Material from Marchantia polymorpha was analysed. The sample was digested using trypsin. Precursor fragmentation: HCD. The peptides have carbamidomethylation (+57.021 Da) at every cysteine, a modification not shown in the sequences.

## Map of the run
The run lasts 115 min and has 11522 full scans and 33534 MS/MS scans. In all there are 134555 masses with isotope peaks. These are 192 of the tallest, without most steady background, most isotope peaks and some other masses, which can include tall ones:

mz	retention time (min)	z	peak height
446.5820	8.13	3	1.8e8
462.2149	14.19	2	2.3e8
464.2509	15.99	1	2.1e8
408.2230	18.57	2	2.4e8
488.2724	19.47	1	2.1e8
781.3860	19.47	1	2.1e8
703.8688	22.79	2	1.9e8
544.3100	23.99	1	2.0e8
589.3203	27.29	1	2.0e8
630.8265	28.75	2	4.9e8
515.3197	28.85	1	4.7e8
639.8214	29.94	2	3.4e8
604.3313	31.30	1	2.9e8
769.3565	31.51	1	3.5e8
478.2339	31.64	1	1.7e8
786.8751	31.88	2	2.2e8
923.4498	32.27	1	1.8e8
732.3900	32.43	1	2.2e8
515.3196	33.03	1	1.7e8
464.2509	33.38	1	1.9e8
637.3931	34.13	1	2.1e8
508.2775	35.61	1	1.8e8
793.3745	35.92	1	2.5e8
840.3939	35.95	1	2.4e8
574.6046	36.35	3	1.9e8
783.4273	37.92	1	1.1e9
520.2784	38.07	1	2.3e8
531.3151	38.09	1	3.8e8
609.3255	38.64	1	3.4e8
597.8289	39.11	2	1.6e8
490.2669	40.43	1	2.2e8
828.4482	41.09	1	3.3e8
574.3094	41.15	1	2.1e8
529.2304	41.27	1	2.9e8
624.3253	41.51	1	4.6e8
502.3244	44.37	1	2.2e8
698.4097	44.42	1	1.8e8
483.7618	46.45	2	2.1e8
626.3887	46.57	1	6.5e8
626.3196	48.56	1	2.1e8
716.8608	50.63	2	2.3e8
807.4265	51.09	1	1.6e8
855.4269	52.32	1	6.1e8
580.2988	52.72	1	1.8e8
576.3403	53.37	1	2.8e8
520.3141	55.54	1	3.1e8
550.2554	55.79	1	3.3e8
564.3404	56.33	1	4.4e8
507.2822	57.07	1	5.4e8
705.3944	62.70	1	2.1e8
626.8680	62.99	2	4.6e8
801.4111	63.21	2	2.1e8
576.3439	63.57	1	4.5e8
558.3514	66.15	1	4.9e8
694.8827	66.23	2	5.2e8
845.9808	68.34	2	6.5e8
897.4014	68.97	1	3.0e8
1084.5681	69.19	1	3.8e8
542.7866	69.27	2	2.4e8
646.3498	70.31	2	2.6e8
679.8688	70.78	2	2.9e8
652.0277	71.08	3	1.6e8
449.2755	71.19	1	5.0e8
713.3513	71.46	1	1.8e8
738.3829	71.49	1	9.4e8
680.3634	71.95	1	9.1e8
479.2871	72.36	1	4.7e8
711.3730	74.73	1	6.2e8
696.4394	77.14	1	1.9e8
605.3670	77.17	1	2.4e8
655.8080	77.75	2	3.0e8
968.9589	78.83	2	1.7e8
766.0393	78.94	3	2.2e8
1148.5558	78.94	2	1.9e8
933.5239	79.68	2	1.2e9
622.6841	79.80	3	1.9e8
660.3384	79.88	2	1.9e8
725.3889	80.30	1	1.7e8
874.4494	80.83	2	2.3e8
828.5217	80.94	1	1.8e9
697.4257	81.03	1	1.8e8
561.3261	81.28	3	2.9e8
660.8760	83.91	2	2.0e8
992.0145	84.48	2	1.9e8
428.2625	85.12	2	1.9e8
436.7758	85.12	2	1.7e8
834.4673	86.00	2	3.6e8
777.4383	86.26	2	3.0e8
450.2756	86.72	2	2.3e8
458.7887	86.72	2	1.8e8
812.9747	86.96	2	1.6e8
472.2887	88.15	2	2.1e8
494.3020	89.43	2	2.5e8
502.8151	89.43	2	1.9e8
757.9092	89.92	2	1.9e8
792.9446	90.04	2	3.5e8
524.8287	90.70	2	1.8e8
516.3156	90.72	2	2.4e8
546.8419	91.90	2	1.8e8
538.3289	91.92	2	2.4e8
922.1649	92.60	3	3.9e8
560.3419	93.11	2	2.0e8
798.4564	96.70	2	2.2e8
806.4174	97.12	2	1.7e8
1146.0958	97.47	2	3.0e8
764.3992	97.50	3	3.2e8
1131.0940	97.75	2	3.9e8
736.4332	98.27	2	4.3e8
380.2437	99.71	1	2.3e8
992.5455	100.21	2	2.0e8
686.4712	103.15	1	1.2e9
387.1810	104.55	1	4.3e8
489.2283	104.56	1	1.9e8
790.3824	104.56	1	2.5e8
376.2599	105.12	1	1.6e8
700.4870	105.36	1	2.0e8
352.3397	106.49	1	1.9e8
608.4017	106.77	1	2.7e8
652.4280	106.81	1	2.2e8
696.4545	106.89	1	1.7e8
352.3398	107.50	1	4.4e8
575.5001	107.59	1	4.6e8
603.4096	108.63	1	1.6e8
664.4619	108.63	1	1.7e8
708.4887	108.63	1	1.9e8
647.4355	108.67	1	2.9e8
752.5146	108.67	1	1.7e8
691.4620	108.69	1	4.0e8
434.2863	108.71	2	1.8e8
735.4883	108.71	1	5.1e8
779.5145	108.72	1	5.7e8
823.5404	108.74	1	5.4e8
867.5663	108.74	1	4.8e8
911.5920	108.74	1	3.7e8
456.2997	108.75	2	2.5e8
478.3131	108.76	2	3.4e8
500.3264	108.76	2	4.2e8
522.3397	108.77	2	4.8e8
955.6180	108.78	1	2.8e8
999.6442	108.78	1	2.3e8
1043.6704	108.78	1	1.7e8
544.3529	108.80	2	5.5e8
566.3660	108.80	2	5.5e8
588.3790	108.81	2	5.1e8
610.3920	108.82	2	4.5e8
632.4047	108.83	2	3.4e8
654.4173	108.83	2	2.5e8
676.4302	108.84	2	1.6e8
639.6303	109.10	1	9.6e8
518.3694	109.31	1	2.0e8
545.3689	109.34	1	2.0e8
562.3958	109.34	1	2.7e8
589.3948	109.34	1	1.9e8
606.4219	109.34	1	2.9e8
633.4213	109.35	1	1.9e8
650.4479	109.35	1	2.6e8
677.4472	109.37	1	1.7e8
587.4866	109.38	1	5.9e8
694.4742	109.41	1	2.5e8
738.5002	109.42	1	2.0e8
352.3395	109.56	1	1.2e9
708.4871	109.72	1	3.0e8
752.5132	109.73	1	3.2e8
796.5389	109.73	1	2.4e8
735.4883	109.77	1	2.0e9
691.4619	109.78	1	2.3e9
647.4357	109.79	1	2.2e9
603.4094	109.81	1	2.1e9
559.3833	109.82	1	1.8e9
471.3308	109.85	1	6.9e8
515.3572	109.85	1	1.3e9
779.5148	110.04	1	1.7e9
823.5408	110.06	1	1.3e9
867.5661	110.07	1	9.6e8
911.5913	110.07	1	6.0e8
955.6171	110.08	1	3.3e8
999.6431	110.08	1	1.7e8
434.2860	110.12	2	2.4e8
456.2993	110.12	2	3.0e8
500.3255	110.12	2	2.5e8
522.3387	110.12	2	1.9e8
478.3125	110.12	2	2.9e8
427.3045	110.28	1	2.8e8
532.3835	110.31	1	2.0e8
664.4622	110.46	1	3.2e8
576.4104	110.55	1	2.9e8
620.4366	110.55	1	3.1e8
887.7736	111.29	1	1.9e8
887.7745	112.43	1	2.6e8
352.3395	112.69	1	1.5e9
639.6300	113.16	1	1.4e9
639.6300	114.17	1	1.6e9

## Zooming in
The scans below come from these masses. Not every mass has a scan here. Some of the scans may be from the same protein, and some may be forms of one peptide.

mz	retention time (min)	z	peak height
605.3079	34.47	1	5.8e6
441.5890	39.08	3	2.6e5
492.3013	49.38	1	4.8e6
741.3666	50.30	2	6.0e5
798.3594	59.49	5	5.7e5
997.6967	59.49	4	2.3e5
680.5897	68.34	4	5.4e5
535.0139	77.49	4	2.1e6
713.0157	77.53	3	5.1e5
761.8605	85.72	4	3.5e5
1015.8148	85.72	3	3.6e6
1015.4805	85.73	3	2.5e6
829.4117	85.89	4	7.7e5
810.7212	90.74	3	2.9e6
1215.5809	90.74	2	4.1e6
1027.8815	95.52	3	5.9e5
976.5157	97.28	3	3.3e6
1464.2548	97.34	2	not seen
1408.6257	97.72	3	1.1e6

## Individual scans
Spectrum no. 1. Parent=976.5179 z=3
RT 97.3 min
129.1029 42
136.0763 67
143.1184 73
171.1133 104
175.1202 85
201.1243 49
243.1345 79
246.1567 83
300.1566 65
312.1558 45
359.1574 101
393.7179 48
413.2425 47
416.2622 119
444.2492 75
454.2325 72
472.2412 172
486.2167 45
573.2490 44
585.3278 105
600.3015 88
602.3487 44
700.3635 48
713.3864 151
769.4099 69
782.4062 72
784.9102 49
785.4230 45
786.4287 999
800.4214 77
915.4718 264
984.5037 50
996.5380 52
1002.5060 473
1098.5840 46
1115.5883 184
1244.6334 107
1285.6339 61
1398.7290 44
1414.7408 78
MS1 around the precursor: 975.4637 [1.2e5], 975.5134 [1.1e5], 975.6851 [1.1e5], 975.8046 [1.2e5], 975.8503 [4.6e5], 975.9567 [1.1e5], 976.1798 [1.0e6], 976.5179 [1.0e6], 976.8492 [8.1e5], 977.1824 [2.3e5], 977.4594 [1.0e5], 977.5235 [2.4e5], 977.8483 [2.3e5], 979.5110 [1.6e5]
Top hit: ISDGVLGASPVSSDLLGLELSEPSWGLAR selected as M+2
Confidence: confident, 99%
Other contenders: nothing close
From: RAF-like serine/threonine-protein kinase PRAF (PRAF, A0A2R6XIK6)
Explained peaks:
129.1029 42 "unassigned"
136.0763 67 "unassigned"
143.1184 73 "int. LG-CO"
171.1133 104 "int. LG"
175.1202 85 "y1"
201.1243 49 "b2"
243.1345 79 "int. LE"
246.1567 83 "y2"
300.1566 65 "int. GLE"
312.1558 45 "unassigned"
359.1574 101 "int. SDGV"
393.7179 48 "y7 2+"
413.2425 47 "int. LGLE"
416.2622 119 "y4"
444.2492 75 "a5"
454.2325 72 "b5-H2O"
472.2412 172 "b5"
486.2167 45 "unassigned"
573.2490 44 "unassigned"
585.3278 105 "b6"
600.3015 88 "unassigned"
602.3487 44 "y5"
700.3635 48 "unassigned"
713.3864 151 "b8"
769.4099 69 "y7-NH3"
782.4062 72 "b9-H2O"
784.9102 49 "unassigned"
785.4230 45 "unassigned"
786.4287 999 "y7"
800.4214 77 "b9"
915.4718 264 "y8"
984.5037 50 "y9-H2O"
996.5380 52 "b11"
1002.5060 473 "y9"
1098.5840 46 "unassigned"
1115.5883 184 "y10"
1244.6334 107 "y11"
1285.6339 61 "b14"
1398.7290 44 "b15"
1414.7408 78 "y13"

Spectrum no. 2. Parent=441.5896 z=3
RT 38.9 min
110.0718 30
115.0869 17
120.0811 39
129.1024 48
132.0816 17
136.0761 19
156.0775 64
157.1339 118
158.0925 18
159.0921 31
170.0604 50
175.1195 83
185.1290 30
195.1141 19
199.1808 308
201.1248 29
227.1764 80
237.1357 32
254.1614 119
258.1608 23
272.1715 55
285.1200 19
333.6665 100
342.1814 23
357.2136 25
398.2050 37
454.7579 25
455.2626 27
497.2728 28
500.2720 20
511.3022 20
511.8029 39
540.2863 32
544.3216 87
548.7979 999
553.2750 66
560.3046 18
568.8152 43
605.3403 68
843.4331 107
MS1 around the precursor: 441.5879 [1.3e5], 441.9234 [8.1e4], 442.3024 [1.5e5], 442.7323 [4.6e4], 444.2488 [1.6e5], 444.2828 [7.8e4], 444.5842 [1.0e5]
Top hit: ILPRPSDQQLR
Confidence: confident, 98%
Other contenders: nothing close
From: RAF-like serine/threonine-protein kinase PRAF (PRAF, A0A2R6XIK6)
Explained peaks:
110.0718 30 "unassigned"
115.0869 17 "unassigned"
120.0811 39 "unassigned"
129.1024 48 "unassigned"
132.0816 17 "unassigned"
136.0761 19 "unassigned"
156.0775 64 "unassigned"
157.1339 118 "unassigned"
158.0925 18 "y1-NH3"
159.0921 31 "unassigned"
170.0604 50 "unassigned"
175.1195 83 "y1"
185.1290 30 "unassigned"
195.1141 19 "unassigned"
199.1808 308 "a2"
201.1248 29 "unassigned"
227.1764 80 "b2"
237.1357 32 "unassigned"
254.1614 119 "int. PR"
258.1608 23 "unassigned"
272.1715 55 "unassigned"
285.1200 19 "unassigned"
333.6665 100 "unassigned"
342.1814 23 "unassigned"
357.2136 25 "unassigned"
398.2050 37 "unassigned"
454.7579 25 "unassigned"
455.2626 27 "unassigned"
497.2728 28 "unassigned"
500.2720 20 "y8 2+"
511.3022 20 "unassigned"
511.8029 39 "unassigned"
540.2863 32 "y9-NH3 2+"
544.3216 87 "y4"
548.7979 999 "y9 2+"
553.2750 66 "int. PRPSD"
560.3046 18 "unassigned"
568.8152 43 "unassigned"
605.3403 68 "y10 2+"
843.4331 107 "y7"

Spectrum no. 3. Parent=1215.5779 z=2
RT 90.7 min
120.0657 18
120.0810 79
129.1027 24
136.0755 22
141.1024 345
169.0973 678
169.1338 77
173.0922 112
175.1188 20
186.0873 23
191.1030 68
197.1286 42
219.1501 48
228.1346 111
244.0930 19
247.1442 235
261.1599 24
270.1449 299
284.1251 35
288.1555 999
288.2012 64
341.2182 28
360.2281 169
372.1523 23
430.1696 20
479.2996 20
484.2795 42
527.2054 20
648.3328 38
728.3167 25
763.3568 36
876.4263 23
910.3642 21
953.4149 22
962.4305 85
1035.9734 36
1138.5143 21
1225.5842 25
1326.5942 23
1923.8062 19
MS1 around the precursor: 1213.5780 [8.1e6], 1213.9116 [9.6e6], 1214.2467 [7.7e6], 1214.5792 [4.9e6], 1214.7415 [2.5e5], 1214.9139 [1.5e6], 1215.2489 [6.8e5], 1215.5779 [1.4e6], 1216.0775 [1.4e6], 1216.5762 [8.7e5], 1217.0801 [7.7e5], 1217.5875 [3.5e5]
Top hit: VFLFPADQDATSFDIDSTGDLR
Confidence: probable, 90%
Other contenders: nothing close
From: RAF-like serine/threonine-protein kinase PRAF (PRAF, A0A2R6XIK6)
Explained peaks:
120.0657 18 "unassigned"
120.0810 79 "immonium F"
129.1027 24 "unassigned"
136.0755 22 "unassigned"
141.1024 345 "unassigned"
169.0973 678 "unassigned"
169.1338 77 "unassigned"
173.0922 112 "unassigned"
175.1188 20 "y1"
186.0873 23 "unassigned"
191.1030 68 "unassigned"
197.1286 42 "unassigned"
219.1501 48 "a2"
228.1346 111 "unassigned"
244.0930 19 "unassigned"
247.1442 235 "b2"
261.1599 24 "unassigned"
270.1449 299 "unassigned"
284.1251 35 "int. PAD"
288.1555 999 "unassigned"
288.2012 64 "y2"
341.2182 28 "unassigned"
360.2281 169 "b3"
372.1523 23 "unassigned"
430.1696 20 "unassigned"
479.2996 20 "unassigned"
484.2795 42 "unassigned"
527.2054 20 "int. PADQD"
648.3328 38 "y6"
728.3167 25 "unassigned"
763.3568 36 "y7"
876.4263 23 "y8"
910.3642 21 "unassigned"
953.4149 22 "y18-H2O 2+"
962.4305 85 "y18 2+"
1035.9734 36 "y19 2+"
1138.5143 21 "unassigned"
1225.5842 25 "y11"
1326.5942 23 "y12"
1923.8062 19 "unassigned"

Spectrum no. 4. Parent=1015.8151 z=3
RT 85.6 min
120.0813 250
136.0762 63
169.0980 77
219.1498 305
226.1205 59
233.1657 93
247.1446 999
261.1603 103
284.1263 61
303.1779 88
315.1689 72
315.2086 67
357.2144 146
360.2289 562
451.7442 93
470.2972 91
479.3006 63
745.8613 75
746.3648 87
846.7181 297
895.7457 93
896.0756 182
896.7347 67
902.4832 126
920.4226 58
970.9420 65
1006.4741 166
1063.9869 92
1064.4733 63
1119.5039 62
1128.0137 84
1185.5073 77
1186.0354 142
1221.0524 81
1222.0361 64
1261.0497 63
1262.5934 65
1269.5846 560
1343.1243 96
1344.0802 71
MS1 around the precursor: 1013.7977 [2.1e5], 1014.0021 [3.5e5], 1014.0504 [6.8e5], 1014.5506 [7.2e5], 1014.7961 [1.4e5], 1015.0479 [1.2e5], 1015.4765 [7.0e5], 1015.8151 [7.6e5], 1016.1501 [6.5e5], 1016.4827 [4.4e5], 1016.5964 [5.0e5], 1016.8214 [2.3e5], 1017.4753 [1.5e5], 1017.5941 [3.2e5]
Top hit: VFLFPADQDATSFDIDSTGDLRNSEQR selected as M+1
Confidence: confident, 99%
Other contenders: nothing close
From: RAF-like serine/threonine-protein kinase PRAF (PRAF, A0A2R6XIK6)
Explained peaks:
120.0813 250 "immonium F"
136.0762 63 "unassigned"
169.0980 77 "int. PA"
219.1498 305 "a2"
226.1205 59 "unassigned"
233.1657 93 "int. FL-CO"
247.1446 999 "b2"
261.1603 103 "int. FL"
284.1263 61 "int. PAD"
303.1779 88 "y2"
315.1689 72 "unassigned"
315.2086 67 "unassigned"
357.2144 146 "unassigned"
360.2289 562 "b3"
451.7442 93 "y7 2+"
470.2972 91 "unassigned"
479.3006 63 "unassigned"
745.8613 75 "y13 2+"
746.3648 87 "y13 2+ isotope"
846.7181 297 "unassigned"
895.7457 93 "y24 3+"
896.0756 182 "y24 3+ isotope"
896.7347 67 "unassigned"
902.4832 126 "y7"
920.4226 58 "y16 2+"
970.9420 65 "y17 2+"
1006.4741 166 "y18 2+"
1063.9869 92 "y19 2+"
1064.4733 63 "unassigned"
1119.5039 62 "y20-NH3 2+"
1128.0137 84 "y20 2+"
1185.5073 77 "y21 2+"
1186.0354 142 "unassigned"
1221.0524 81 "y22 2+"
1222.0361 64 "unassigned"
1261.0497 63 "y23-NH3 2+"
1262.5934 65 "y11"
1269.5846 560 "y23 2+"
1343.1243 96 "y24 2+"
1344.0802 71 "unassigned"

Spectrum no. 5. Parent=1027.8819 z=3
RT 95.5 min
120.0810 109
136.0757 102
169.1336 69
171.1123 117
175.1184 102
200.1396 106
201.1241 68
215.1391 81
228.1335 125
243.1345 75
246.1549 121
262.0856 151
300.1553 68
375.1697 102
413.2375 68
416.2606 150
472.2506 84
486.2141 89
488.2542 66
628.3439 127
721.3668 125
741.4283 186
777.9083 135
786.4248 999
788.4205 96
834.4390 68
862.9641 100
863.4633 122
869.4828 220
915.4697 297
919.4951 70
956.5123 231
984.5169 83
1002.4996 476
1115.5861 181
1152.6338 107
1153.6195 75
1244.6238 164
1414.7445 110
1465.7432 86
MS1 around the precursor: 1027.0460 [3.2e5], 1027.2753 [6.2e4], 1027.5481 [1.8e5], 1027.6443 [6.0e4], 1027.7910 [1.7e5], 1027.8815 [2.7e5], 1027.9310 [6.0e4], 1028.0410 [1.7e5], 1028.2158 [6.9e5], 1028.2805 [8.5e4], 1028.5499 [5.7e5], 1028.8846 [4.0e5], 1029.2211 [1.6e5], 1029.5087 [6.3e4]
Top hit: RISDGVLGASPVSSDLLGLELSEPSWGLAR
Confidence: confident, 99%
Other contenders: nothing close
From: RAF-like serine/threonine-protein kinase PRAF (PRAF, A0A2R6XIK6)
Explained peaks:
120.0810 109 "unassigned"
136.0757 102 "unassigned"
169.1336 69 "unassigned"
171.1123 117 "int. LG"
175.1184 102 "y1"
200.1396 106 "unassigned"
201.1241 68 "int. IS"
215.1391 81 "int. LE-CO"
228.1335 125 "unassigned"
243.1345 75 "int. LE"
246.1549 121 "y2"
262.0856 151 "unassigned"
300.1553 68 "int. GLE"
375.1697 102 "unassigned"
413.2375 68 "int. LGLE"
416.2606 150 "y4"
472.2506 84 "b4"
486.2141 89 "unassigned"
488.2542 66 "unassigned"
628.3439 127 "b6"
721.3668 125 "b15 2+"
741.4283 186 "b7"
777.9083 135 "b16 2+"
786.4248 999 "y7"
788.4205 96 "unassigned"
834.4390 68 "b17 2+"
862.9641 100 "b18 2+"
863.4633 122 "b18 2+ isotope"
869.4828 220 "b9"
915.4697 297 "y8"
919.4951 70 "b19 2+"
956.5123 231 "b10"
984.5169 83 "unassigned"
1002.4996 476 "y9"
1115.5861 181 "y10"
1152.6338 107 "b12"
1153.6195 75 "unassigned"
1244.6238 164 "y11"
1414.7445 110 "y13"
1465.7432 86 "unassigned"

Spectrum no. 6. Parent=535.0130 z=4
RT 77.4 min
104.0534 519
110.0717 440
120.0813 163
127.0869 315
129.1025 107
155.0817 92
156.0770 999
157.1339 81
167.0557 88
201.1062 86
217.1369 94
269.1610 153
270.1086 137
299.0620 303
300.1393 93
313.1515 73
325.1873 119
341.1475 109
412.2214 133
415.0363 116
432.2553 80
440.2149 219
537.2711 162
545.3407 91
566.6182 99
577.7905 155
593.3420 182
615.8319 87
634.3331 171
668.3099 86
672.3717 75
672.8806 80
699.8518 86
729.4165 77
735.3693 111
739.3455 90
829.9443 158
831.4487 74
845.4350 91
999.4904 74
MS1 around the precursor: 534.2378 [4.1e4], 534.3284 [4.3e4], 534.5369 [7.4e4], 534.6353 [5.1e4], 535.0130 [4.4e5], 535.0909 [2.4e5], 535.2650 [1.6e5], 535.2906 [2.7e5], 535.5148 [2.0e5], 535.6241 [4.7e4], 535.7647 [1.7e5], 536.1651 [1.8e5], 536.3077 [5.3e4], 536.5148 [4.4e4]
Top hit: GPDAVPMAMLATHHDPNLIH
Confidence: confident, 99%
Other contenders: nothing close
From: RAF-like serine/threonine-protein kinase PRAF (PRAF, A0A2R6XIK6)
Explained peaks:
104.0534 519 "immonium M"
110.0717 440 "immonium H"
120.0813 163 "unassigned"
127.0869 315 "a2"
129.1025 107 "unassigned"
155.0817 92 "b2"
156.0770 999 "y1"
157.1339 81 "unassigned"
167.0557 88 "unassigned"
201.1062 86 "unassigned"
217.1369 94 "unassigned"
269.1610 153 "y2"
270.1086 137 "b3"
299.0620 303 "unassigned"
300.1393 93 "int. PMA"
313.1515 73 "a4"
325.1873 119 "int. PNL"
341.1475 109 "b4"
412.2214 133 "a5"
415.0363 116 "unassigned"
432.2553 80 "unassigned"
440.2149 219 "b5"
537.2711 162 "b6"
545.3407 91 "unassigned"
566.6182 99 "y15 3+"
577.7905 155 "y10 2+"
593.3420 182 "y5"
615.8319 87 "unassigned"
634.3331 171 "y11 2+"
668.3099 86 "b7"
672.3717 75 "unassigned"
672.8806 80 "unassigned"
699.8518 86 "y12 2+"
729.4165 77 "unassigned"
735.3693 111 "y13 2+"
739.3455 90 "b8"
829.9443 158 "unassigned"
831.4487 74 "unassigned"
845.4350 91 "y7"
999.4904 74 "unassigned"

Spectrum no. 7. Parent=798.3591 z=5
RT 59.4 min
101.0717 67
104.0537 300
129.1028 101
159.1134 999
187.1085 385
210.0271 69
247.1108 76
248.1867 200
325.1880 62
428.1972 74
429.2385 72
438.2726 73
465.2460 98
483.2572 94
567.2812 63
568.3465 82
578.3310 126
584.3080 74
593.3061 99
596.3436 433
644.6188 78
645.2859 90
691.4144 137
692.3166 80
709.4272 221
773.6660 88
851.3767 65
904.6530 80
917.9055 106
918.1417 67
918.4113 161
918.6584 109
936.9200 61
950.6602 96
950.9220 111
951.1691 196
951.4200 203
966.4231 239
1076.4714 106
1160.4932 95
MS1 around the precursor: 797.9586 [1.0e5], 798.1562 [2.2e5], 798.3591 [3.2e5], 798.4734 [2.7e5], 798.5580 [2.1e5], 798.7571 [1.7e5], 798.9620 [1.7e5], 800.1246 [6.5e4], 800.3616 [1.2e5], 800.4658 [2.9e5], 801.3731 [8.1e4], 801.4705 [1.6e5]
Top hit: SVMGGTVQPHSAMAQSVDEAAPDHSSTPSDDGKDFPSSR selected as M+2
Confidence: possible, 60%
Other contenders: something else, possible, 40%
From: RAF-like serine/threonine-protein kinase PRAF (PRAF, A0A2R6XIK6), if the peptide is right
Explained peaks:
101.0717 67 "immonium Q"
104.0537 300 "immonium M"
129.1028 101 "unassigned"
159.1134 999 "a2"
187.1085 385 "b2"
210.0271 69 "unassigned"
247.1108 76 "unassigned"
248.1867 200 "unassigned"
325.1880 62 "int. VQP"
428.1972 74 "unassigned"
429.2385 72 "unassigned"
438.2726 73 "unassigned"
465.2460 98 "unassigned"
483.2572 94 "unassigned"
567.2812 63 "unassigned"
568.3465 82 "unassigned"
578.3310 126 "unassigned"
584.3080 74 "unassigned"
593.3061 99 "y5"
596.3436 433 "unassigned"
644.6188 78 "y18 3+"
645.2859 90 "unassigned"
691.4144 137 "unassigned"
692.3166 80 "unassigned"
709.4272 221 "unassigned"
773.6660 88 "unassigned"
851.3767 65 "y16-H2O 2+"
904.6530 80 "unassigned"
917.9055 106 "y17 2+"
918.1417 67 "unassigned"
918.4113 161 "y17 2+ isotope"
918.6584 109 "unassigned"
936.9200 61 "unassigned"
950.6602 96 "unassigned"
950.9220 111 "unassigned"
951.1691 196 "unassigned"
951.4200 203 "unassigned"
966.4231 239 "y18 2+"
1076.4714 106 "unassigned"
1160.4932 95 "unassigned"

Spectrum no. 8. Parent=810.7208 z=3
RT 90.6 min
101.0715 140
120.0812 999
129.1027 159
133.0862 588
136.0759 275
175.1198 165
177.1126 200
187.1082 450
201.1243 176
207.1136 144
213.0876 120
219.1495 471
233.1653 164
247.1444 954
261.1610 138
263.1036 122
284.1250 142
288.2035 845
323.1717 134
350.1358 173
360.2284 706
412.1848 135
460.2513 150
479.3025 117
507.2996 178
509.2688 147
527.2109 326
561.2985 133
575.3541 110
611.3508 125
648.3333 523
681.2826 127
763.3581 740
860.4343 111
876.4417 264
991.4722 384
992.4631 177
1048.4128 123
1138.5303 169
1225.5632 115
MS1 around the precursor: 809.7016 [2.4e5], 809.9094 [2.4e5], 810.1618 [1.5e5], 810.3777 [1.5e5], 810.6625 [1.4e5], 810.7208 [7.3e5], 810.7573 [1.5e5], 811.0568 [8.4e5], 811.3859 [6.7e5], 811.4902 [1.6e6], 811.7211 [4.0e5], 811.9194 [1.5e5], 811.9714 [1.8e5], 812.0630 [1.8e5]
Same neutral mass as scan 3, at another charge and at about the same time. Shared peaks include that scan's b2, b3, y1, y2, y6, y7, y8 and y11.
Top hit: VFLFPADQDATSFDIDSTGDLR
Confidence: confident, 99%
Other contenders: nothing close
From: RAF-like serine/threonine-protein kinase PRAF (PRAF, A0A2R6XIK6)
Explained peaks:
101.0715 140 "immonium Q"
120.0812 999 "immonium F"
129.1027 159 "unassigned"
133.0862 588 "unassigned"
136.0759 275 "unassigned"
175.1198 165 "y1"
177.1126 200 "unassigned"
187.1082 450 "unassigned"
201.1243 176 "unassigned"
207.1136 144 "unassigned"
213.0876 120 "unassigned"
219.1495 471 "a2"
233.1653 164 "int. FL-CO"
247.1444 954 "b2"
261.1610 138 "int. FL"
263.1036 122 "int. FD"
284.1250 142 "int. PAD"
288.2035 845 "y2"
323.1717 134 "unassigned"
350.1358 173 "int. SFD"
360.2284 706 "b3"
412.1848 135 "int. PADQ"
460.2513 150 "y4"
479.3025 117 "a4"
507.2996 178 "b4"
509.2688 147 "unassigned"
527.2109 326 "int. PADQD"
561.2985 133 "y5"
575.3541 110 "unassigned"
611.3508 125 "unassigned"
648.3333 523 "y6"
681.2826 127 "unassigned"
763.3581 740 "y7"
860.4343 111 "unassigned"
876.4417 264 "y8"
991.4722 384 "y9"
992.4631 177 "unassigned"
1048.4128 123 "unassigned"
1138.5303 169 "y10"
1225.5632 115 "y11"

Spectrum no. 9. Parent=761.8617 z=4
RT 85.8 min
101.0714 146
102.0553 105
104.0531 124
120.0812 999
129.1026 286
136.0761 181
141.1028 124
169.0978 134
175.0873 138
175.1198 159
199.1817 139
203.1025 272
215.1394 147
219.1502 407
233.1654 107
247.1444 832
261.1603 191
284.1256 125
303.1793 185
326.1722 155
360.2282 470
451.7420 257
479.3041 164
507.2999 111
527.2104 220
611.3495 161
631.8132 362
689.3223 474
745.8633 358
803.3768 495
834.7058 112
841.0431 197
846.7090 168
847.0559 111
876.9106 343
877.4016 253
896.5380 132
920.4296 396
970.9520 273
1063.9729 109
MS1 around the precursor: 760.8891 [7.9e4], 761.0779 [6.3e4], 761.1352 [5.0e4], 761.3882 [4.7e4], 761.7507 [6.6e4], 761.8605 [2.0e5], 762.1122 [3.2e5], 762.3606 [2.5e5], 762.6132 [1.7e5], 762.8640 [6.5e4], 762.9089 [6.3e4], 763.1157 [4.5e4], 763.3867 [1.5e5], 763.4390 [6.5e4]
Against scan 3, the neutral mass is about 614.28 Da heavier. Shared peaks include scan 3's b2, b3 and y1.
Top hit: VFLFPADQDATSFDIDSTGDLRNSEQR
Confidence: confident, 99%
Other contenders: nothing close
From: RAF-like serine/threonine-protein kinase PRAF (PRAF, A0A2R6XIK6)
Explained peaks:
101.0714 146 "immonium Q"
102.0553 105 "immonium E"
104.0531 124 "unassigned"
120.0812 999 "immonium F"
129.1026 286 "unassigned"
136.0761 181 "unassigned"
141.1028 124 "int. PA-CO"
169.0978 134 "int. PA"
175.0873 138 "unassigned"
175.1198 159 "y1"
199.1817 139 "unassigned"
203.1025 272 "unassigned"
215.1394 147 "unassigned"
219.1502 407 "a2"
233.1654 107 "int. FL-CO"
247.1444 832 "b2"
261.1603 191 "int. FL"
284.1256 125 "int. PAD"
303.1793 185 "y2"
326.1722 155 "unassigned"
360.2282 470 "b3"
451.7420 257 "y7 2+"
479.3041 164 "a4"
507.2999 111 "b4"
527.2104 220 "int. PADQD"
611.3495 161 "unassigned"
631.8132 362 "y11 2+"
689.3223 474 "y12 2+"
745.8633 358 "y13 2+"
803.3768 495 "y14 2+"
834.7058 112 "unassigned"
841.0431 197 "unassigned"
846.7090 168 "y23 3+"
847.0559 111 "unassigned"
876.9106 343 "y15 2+"
877.4016 253 "unassigned"
896.5380 132 "unassigned"
920.4296 396 "y16 2+"
970.9520 273 "y17 2+"
1063.9729 109 "y19 2+"

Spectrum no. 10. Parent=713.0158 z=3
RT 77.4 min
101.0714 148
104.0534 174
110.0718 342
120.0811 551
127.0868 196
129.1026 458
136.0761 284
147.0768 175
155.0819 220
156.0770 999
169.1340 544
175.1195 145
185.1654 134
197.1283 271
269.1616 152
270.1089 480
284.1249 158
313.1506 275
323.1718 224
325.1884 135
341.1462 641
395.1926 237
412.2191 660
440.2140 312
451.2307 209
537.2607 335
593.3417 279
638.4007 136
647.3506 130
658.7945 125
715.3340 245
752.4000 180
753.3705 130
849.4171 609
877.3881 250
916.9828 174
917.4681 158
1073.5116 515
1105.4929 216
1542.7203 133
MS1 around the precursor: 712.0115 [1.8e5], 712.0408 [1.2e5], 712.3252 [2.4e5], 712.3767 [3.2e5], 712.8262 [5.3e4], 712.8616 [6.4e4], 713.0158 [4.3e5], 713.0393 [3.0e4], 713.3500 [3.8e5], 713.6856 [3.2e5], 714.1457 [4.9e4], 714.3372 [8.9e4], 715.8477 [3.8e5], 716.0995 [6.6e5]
Same neutral mass as scan 6, at another charge and at about the same time. The peaks in common include scan 6's b2, b3, b4, b5, y1, y2 and y5.
Top hit: GPDAVPMAMLATHHDPNLIH
Confidence: probable, 90%
Other contenders: nothing close
From: RAF-like serine/threonine-protein kinase PRAF (PRAF, A0A2R6XIK6)
Explained peaks:
101.0714 148 "unassigned"
104.0534 174 "immonium M"
110.0718 342 "immonium H"
120.0811 551 "unassigned"
127.0868 196 "a2"
129.1026 458 "unassigned"
136.0761 284 "unassigned"
147.0768 175 "unassigned"
155.0819 220 "b2"
156.0770 999 "y1"
169.1340 544 "int. VP-CO"
175.1195 145 "unassigned"
185.1654 134 "unassigned"
197.1283 271 "int. VP"
269.1616 152 "y2"
270.1089 480 "b3"
284.1249 158 "int. PDA"
313.1506 275 "a4"
323.1718 224 "unassigned"
325.1884 135 "int. PNL"
341.1462 641 "b4"
395.1926 237 "unassigned"
412.2191 660 "a5"
440.2140 312 "b5"
451.2307 209 "unassigned"
537.2607 335 "unassigned"
593.3417 279 "y5"
638.4007 136 "unassigned"
647.3506 130 "unassigned"
658.7945 125 "unassigned"
715.3340 245 "b14 2+"
752.4000 180 "unassigned"
753.3705 130 "unassigned"
849.4171 609 "y15 2+"
877.3881 250 "unassigned"
916.9828 174 "unassigned"
917.4681 158 "unassigned"
1073.5116 515 "unassigned"
1105.4929 216 "unassigned"
1542.7203 133 "unassigned"

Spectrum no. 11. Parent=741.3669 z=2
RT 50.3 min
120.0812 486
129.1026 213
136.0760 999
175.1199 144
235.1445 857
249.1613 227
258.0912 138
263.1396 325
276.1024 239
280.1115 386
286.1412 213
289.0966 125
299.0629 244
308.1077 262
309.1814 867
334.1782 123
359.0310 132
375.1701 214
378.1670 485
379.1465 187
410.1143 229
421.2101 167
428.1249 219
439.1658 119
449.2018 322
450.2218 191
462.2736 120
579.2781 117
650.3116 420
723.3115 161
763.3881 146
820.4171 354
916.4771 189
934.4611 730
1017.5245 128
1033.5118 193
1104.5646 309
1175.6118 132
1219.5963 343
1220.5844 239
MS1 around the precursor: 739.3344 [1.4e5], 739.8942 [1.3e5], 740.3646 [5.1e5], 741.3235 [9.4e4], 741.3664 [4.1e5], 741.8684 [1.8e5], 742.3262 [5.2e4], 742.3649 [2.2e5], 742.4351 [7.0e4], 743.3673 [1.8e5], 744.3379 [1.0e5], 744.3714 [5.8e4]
Top hit: YVDAVNGIAESSTR
Confidence: confident, 99%
Other contenders: nothing close
From: RAF-like serine/threonine-protein kinase PRAF (PRAF, A0A2R6XIK6)
Explained peaks:
120.0812 486 "unassigned"
129.1026 213 "unassigned"
136.0760 999 "immonium Y"
175.1199 144 "y1"
235.1445 857 "a2"
249.1613 227 "unassigned"
258.0912 138 "unassigned"
263.1396 325 "b2"
276.1024 239 "unassigned"
280.1115 386 "unassigned"
286.1412 213 "int. VDA"
289.0966 125 "unassigned"
299.0629 244 "unassigned"
308.1077 262 "unassigned"
309.1814 867 "unassigned"
334.1782 123 "unassigned"
359.0310 132 "unassigned"
375.1701 214 "unassigned"
378.1670 485 "b3"
379.1465 187 "unassigned"
410.1143 229 "unassigned"
421.2101 167 "a4"
428.1249 219 "unassigned"
439.1658 119 "unassigned"
449.2018 322 "b4"
450.2218 191 "unassigned"
462.2736 120 "unassigned"
579.2781 117 "y5"
650.3116 420 "y6"
723.3115 161 "unassigned"
763.3881 146 "y7"
820.4171 354 "y8"
916.4771 189 "unassigned"
934.4611 730 "y9"
1017.5245 128 "unassigned"
1033.5118 193 "unassigned"
1104.5646 309 "y11"
1175.6118 132 "unassigned"
1219.5963 343 "y12"
1220.5844 239 "unassigned"

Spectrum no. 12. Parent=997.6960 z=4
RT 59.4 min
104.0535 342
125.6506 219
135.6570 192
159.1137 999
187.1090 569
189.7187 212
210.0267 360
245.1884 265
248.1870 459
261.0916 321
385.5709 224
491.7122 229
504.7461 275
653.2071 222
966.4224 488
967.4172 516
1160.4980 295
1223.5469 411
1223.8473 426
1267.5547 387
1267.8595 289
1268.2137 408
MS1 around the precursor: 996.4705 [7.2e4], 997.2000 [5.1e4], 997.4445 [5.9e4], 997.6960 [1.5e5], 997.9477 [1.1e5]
Top hit: SVMGGTVQPHSAMAQSVDEAAPDHSSTPSDDGKDFPSSR selected as M+2
Confidence: possible, 55%
Other contenders: something else, possible, 45%
From: RAF-like serine/threonine-protein kinase PRAF (PRAF, A0A2R6XIK6), if the peptide is right
Explained peaks:
104.0535 342 "immonium M"
125.6506 219 "unassigned"
135.6570 192 "unassigned"
159.1137 999 "a2"
187.1090 569 "b2"
189.7187 212 "unassigned"
210.0267 360 "unassigned"
245.1884 265 "unassigned"
248.1870 459 "unassigned"
261.0916 321 "unassigned"
385.5709 224 "unassigned"
491.7122 229 "unassigned"
504.7461 275 "y9 2+"
653.2071 222 "unassigned"
966.4224 488 "y18 2+"
967.4172 516 "unassigned"
1160.4980 295 "unassigned"
1223.5469 411 "y36 3+"
1223.8473 426 "unassigned"
1267.5547 387 "unassigned"
1267.8595 289 "unassigned"
1268.2137 408 "unassigned"

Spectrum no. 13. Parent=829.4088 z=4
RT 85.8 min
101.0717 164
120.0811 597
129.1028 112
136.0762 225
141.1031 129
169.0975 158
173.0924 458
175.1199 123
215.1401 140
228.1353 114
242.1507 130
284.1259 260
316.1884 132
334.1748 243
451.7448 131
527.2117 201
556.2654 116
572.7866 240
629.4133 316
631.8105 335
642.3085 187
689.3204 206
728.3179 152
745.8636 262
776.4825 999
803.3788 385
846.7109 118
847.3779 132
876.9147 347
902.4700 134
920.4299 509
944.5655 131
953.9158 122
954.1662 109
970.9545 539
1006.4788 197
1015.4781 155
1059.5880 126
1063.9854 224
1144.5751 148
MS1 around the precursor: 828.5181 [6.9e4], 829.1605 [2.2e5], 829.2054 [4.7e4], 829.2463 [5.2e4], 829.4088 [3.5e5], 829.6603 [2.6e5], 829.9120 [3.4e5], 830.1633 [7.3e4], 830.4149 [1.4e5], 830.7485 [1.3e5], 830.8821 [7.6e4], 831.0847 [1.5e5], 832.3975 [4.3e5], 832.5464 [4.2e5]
Top hit: LRVFLFPADQDATSFDIDSTGDLRNSEQR selected as M+1
Confidence: confident, 98%
Other contenders: nothing close
From: RAF-like serine/threonine-protein kinase PRAF (PRAF, A0A2R6XIK6)
Explained peaks:
101.0717 164 "immonium Q"
120.0811 597 "immonium F"
129.1028 112 "unassigned"
136.0762 225 "unassigned"
141.1031 129 "int. PA-CO"
169.0975 158 "int. PA"
173.0924 458 "int. AT"
175.1199 123 "y1"
215.1401 140 "unassigned"
228.1353 114 "unassigned"
242.1507 130 "unassigned"
284.1259 260 "int. PAD"
316.1884 132 "unassigned"
334.1748 243 "unassigned"
451.7448 131 "y7 2+"
527.2117 201 "int. PADQD"
556.2654 116 "unassigned"
572.7866 240 "unassigned"
629.4133 316 "b5"
631.8105 335 "y11 2+"
642.3085 187 "unassigned"
689.3204 206 "y12 2+"
728.3179 152 "unassigned"
745.8636 262 "y13 2+"
776.4825 999 "b6"
803.3788 385 "y14 2+"
846.7109 118 "y23 3+"
847.3779 132 "unassigned"
876.9147 347 "y15 2+"
902.4700 134 "y7"
920.4299 509 "y16 2+"
944.5655 131 "b8"
953.9158 122 "unassigned"
954.1662 109 "unassigned"
970.9545 539 "y17 2+"
1006.4788 197 "y18 2+"
1015.4781 155 "y27 3+"
1059.5880 126 "b9"
1063.9854 224 "y19 2+"
1144.5751 148 "unassigned"

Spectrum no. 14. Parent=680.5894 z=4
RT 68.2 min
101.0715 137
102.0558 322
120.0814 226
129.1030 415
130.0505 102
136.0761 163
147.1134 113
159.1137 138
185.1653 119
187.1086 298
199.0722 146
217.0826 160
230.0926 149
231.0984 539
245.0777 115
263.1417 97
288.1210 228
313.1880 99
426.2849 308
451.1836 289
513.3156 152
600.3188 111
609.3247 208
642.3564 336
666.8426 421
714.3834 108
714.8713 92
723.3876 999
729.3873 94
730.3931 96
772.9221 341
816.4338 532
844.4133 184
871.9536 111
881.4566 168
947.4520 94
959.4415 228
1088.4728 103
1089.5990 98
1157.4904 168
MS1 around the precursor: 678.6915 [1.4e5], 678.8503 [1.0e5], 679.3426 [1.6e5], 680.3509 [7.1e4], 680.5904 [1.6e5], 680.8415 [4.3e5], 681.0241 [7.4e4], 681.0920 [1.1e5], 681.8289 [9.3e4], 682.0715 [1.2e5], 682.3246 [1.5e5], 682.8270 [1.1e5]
Top hit: RLGVSESDDESVIDQSQEESLLRK
Confidence: confident, 99%
Other contenders: nothing close
From: RAF-like serine/threonine-protein kinase PRAF (PRAF, A0A2R6XIK6)
Explained peaks:
101.0715 137 "immonium Q"
102.0558 322 "immonium E"
120.0814 226 "unassigned"
129.1030 415 "y1-H2O"
130.0505 102 "unassigned"
136.0761 163 "unassigned"
147.1134 113 "y1"
159.1137 138 "int. VS-CO"
185.1653 119 "unassigned"
187.1086 298 "int. VS"
199.0722 146 "int. SE-H2O"
217.0826 160 "int. SE"
230.0926 149 "unassigned"
231.0984 539 "unassigned"
245.0777 115 "int. DE"
263.1417 97 "unassigned"
288.1210 228 "unassigned"
313.1880 99 "unassigned"
426.2849 308 "b4"
451.1836 289 "unassigned"
513.3156 152 "b5"
600.3188 111 "y10-H2O 2+"
609.3247 208 "y10 2+"
642.3564 336 "b6"
666.8426 421 "y11 2+"
714.3834 108 "y12-H2O 2+"
714.8713 92 "y12-NH3 2+"
723.3876 999 "y12 2+"
729.3873 94 "b7"
730.3931 96 "unassigned"
772.9221 341 "y13 2+"
816.4338 532 "y14 2+"
844.4133 184 "b8"
871.9536 111 "y15-H2O 2+"
881.4566 168 "unassigned"
947.4520 94 "unassigned"
959.4415 228 "b9"
1088.4728 103 "b10"
1089.5990 98 "y9"
1157.4904 168 "b11-H2O"

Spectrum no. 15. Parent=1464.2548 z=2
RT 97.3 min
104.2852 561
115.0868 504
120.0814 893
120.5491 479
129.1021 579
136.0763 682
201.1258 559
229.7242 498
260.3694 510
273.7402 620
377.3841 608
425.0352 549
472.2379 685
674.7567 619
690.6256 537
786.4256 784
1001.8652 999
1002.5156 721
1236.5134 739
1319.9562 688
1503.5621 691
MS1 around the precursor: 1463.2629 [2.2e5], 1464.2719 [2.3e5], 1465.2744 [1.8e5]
Top hit: ISDGVLGASPVSSDLLGLELSEPSWGLAR selected as M+2
Confidence: possible, 60%
Other contenders: something else, possible, 40%
From: RAF-like serine/threonine-protein kinase PRAF (PRAF, A0A2R6XIK6), if the peptide is right
Explained peaks:
104.2852 561 "unassigned"
115.0868 504 "unassigned"
120.0814 893 "unassigned"
120.5491 479 "unassigned"
129.1021 579 "unassigned"
136.0763 682 "unassigned"
201.1258 559 "b2"
229.7242 498 "unassigned"
260.3694 510 "unassigned"
273.7402 620 "unassigned"
377.3841 608 "unassigned"
425.0352 549 "unassigned"
472.2379 685 "b5"
674.7567 619 "unassigned"
690.6256 537 "unassigned"
786.4256 784 "y7"
1001.8652 999 "unassigned"
1002.5156 721 "y9"
1236.5134 739 "unassigned"
1319.9562 688 "unassigned"
1503.5621 691 "unassigned"

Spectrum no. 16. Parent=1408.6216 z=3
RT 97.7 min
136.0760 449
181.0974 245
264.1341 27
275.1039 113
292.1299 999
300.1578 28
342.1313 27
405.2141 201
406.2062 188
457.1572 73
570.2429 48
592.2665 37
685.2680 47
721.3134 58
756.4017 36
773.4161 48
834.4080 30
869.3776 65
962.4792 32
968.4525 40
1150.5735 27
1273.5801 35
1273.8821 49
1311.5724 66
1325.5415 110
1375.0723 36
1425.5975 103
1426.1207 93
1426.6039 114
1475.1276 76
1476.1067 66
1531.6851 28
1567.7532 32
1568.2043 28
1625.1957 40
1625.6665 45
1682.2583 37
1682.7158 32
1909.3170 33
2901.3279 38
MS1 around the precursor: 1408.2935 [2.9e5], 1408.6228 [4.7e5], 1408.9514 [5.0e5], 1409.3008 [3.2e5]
Top hit: YQLPDEDLDALVTVSSDEDLENMMEEYDKLEADGSSR selected as M+2
Confidence: probable, 90%
Other contenders: nothing close
From: RAF-like serine/threonine-protein kinase PRAF (PRAF, A0A2R6XIK6)
Explained peaks:
136.0760 449 "immonium Y"
181.0974 245 "unassigned"
264.1341 27 "a2"
275.1039 113 "b2-NH3"
292.1299 999 "b2"
300.1578 28 "int. LDA"
342.1313 27 "int. PDE"
405.2141 201 "b3"
406.2062 188 "y4"
457.1572 73 "int. PDED"
570.2429 48 "int. PDEDL"
592.2665 37 "y6"
685.2680 47 "int. PDEDLD"
721.3134 58 "y7"
756.4017 36 "unassigned"
773.4161 48 "unassigned"
834.4080 30 "y8"
869.3776 65 "unassigned"
962.4792 32 "y9"
968.4525 40 "unassigned"
1150.5735 27 "unassigned"
1273.5801 35 "b11"
1273.8821 49 "unassigned"
1311.5724 66 "unassigned"
1325.5415 110 "y23 2+"
1375.0723 36 "y24 2+"
1425.5975 103 "y25 2+"
1426.1207 93 "unassigned"
1426.6039 114 "unassigned"
1475.1276 76 "y26 2+"
1476.1067 66 "unassigned"
1531.6851 28 "y27 2+"
1567.7532 32 "unassigned"
1568.2043 28 "unassigned"
1625.1957 40 "unassigned"
1625.6665 45 "unassigned"
1682.2583 37 "unassigned"
1682.7158 32 "unassigned"
1909.3170 33 "y34 2+"
2901.3279 38 "unassigned"

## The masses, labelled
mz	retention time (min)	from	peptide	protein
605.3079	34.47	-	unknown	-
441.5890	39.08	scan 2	ILPRPSDQQLR	PRAF
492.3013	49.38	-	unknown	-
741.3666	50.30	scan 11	YVDAVNGIAESSTR	PRAF
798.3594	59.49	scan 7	SVMGGTVQPHSAMAQSVDEAAPDHSSTPSDDGKDFPSSR selected as M+2 (uncertain)	PRAF, if the peptide is right
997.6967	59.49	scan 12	SVMGGTVQPHSAMAQSVDEAAPDHSSTPSDDGKDFPSSR selected as M+2 (uncertain)	PRAF, if the peptide is right
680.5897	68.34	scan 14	RLGVSESDDESVIDQSQEESLLRK	PRAF
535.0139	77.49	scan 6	GPDAVPMAMLATHHDPNLIH	PRAF
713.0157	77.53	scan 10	GPDAVPMAMLATHHDPNLIH	PRAF
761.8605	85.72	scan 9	VFLFPADQDATSFDIDSTGDLRNSEQR	PRAF
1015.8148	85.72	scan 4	VFLFPADQDATSFDIDSTGDLRNSEQR selected as M+1	PRAF
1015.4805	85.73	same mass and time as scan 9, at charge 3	VFLFPADQDATSFDIDSTGDLRNSEQR	PRAF
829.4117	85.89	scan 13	LRVFLFPADQDATSFDIDSTGDLRNSEQR selected as M+1	PRAF
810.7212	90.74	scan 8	VFLFPADQDATSFDIDSTGDLR	PRAF
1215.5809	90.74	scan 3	VFLFPADQDATSFDIDSTGDLR	PRAF
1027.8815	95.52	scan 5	RISDGVLGASPVSSDLLGLELSEPSWGLAR	PRAF
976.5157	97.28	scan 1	ISDGVLGASPVSSDLLGLELSEPSWGLAR selected as M+2	PRAF
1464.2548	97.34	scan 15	ISDGVLGASPVSSDLLGLELSEPSWGLAR selected as M+2 (uncertain)	PRAF, if the peptide is right
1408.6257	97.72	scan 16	YQLPDEDLDALVTVSSDEDLENMMEEYDKLEADGSSR selected as M+2	PRAF

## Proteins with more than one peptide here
- Scans 1, 2, 3, 4, 5, 6, 8, 9, 10, 11, 13, 14 and 16: 10 peptides of RAF-like serine/threonine-protein kinase PRAF (PRAF, A0A2R6XIK6). These scans cover residues 101-124, 177-187 and 223-352 of its 1680 residues. Scans 7, 12 and 15 may belong here too.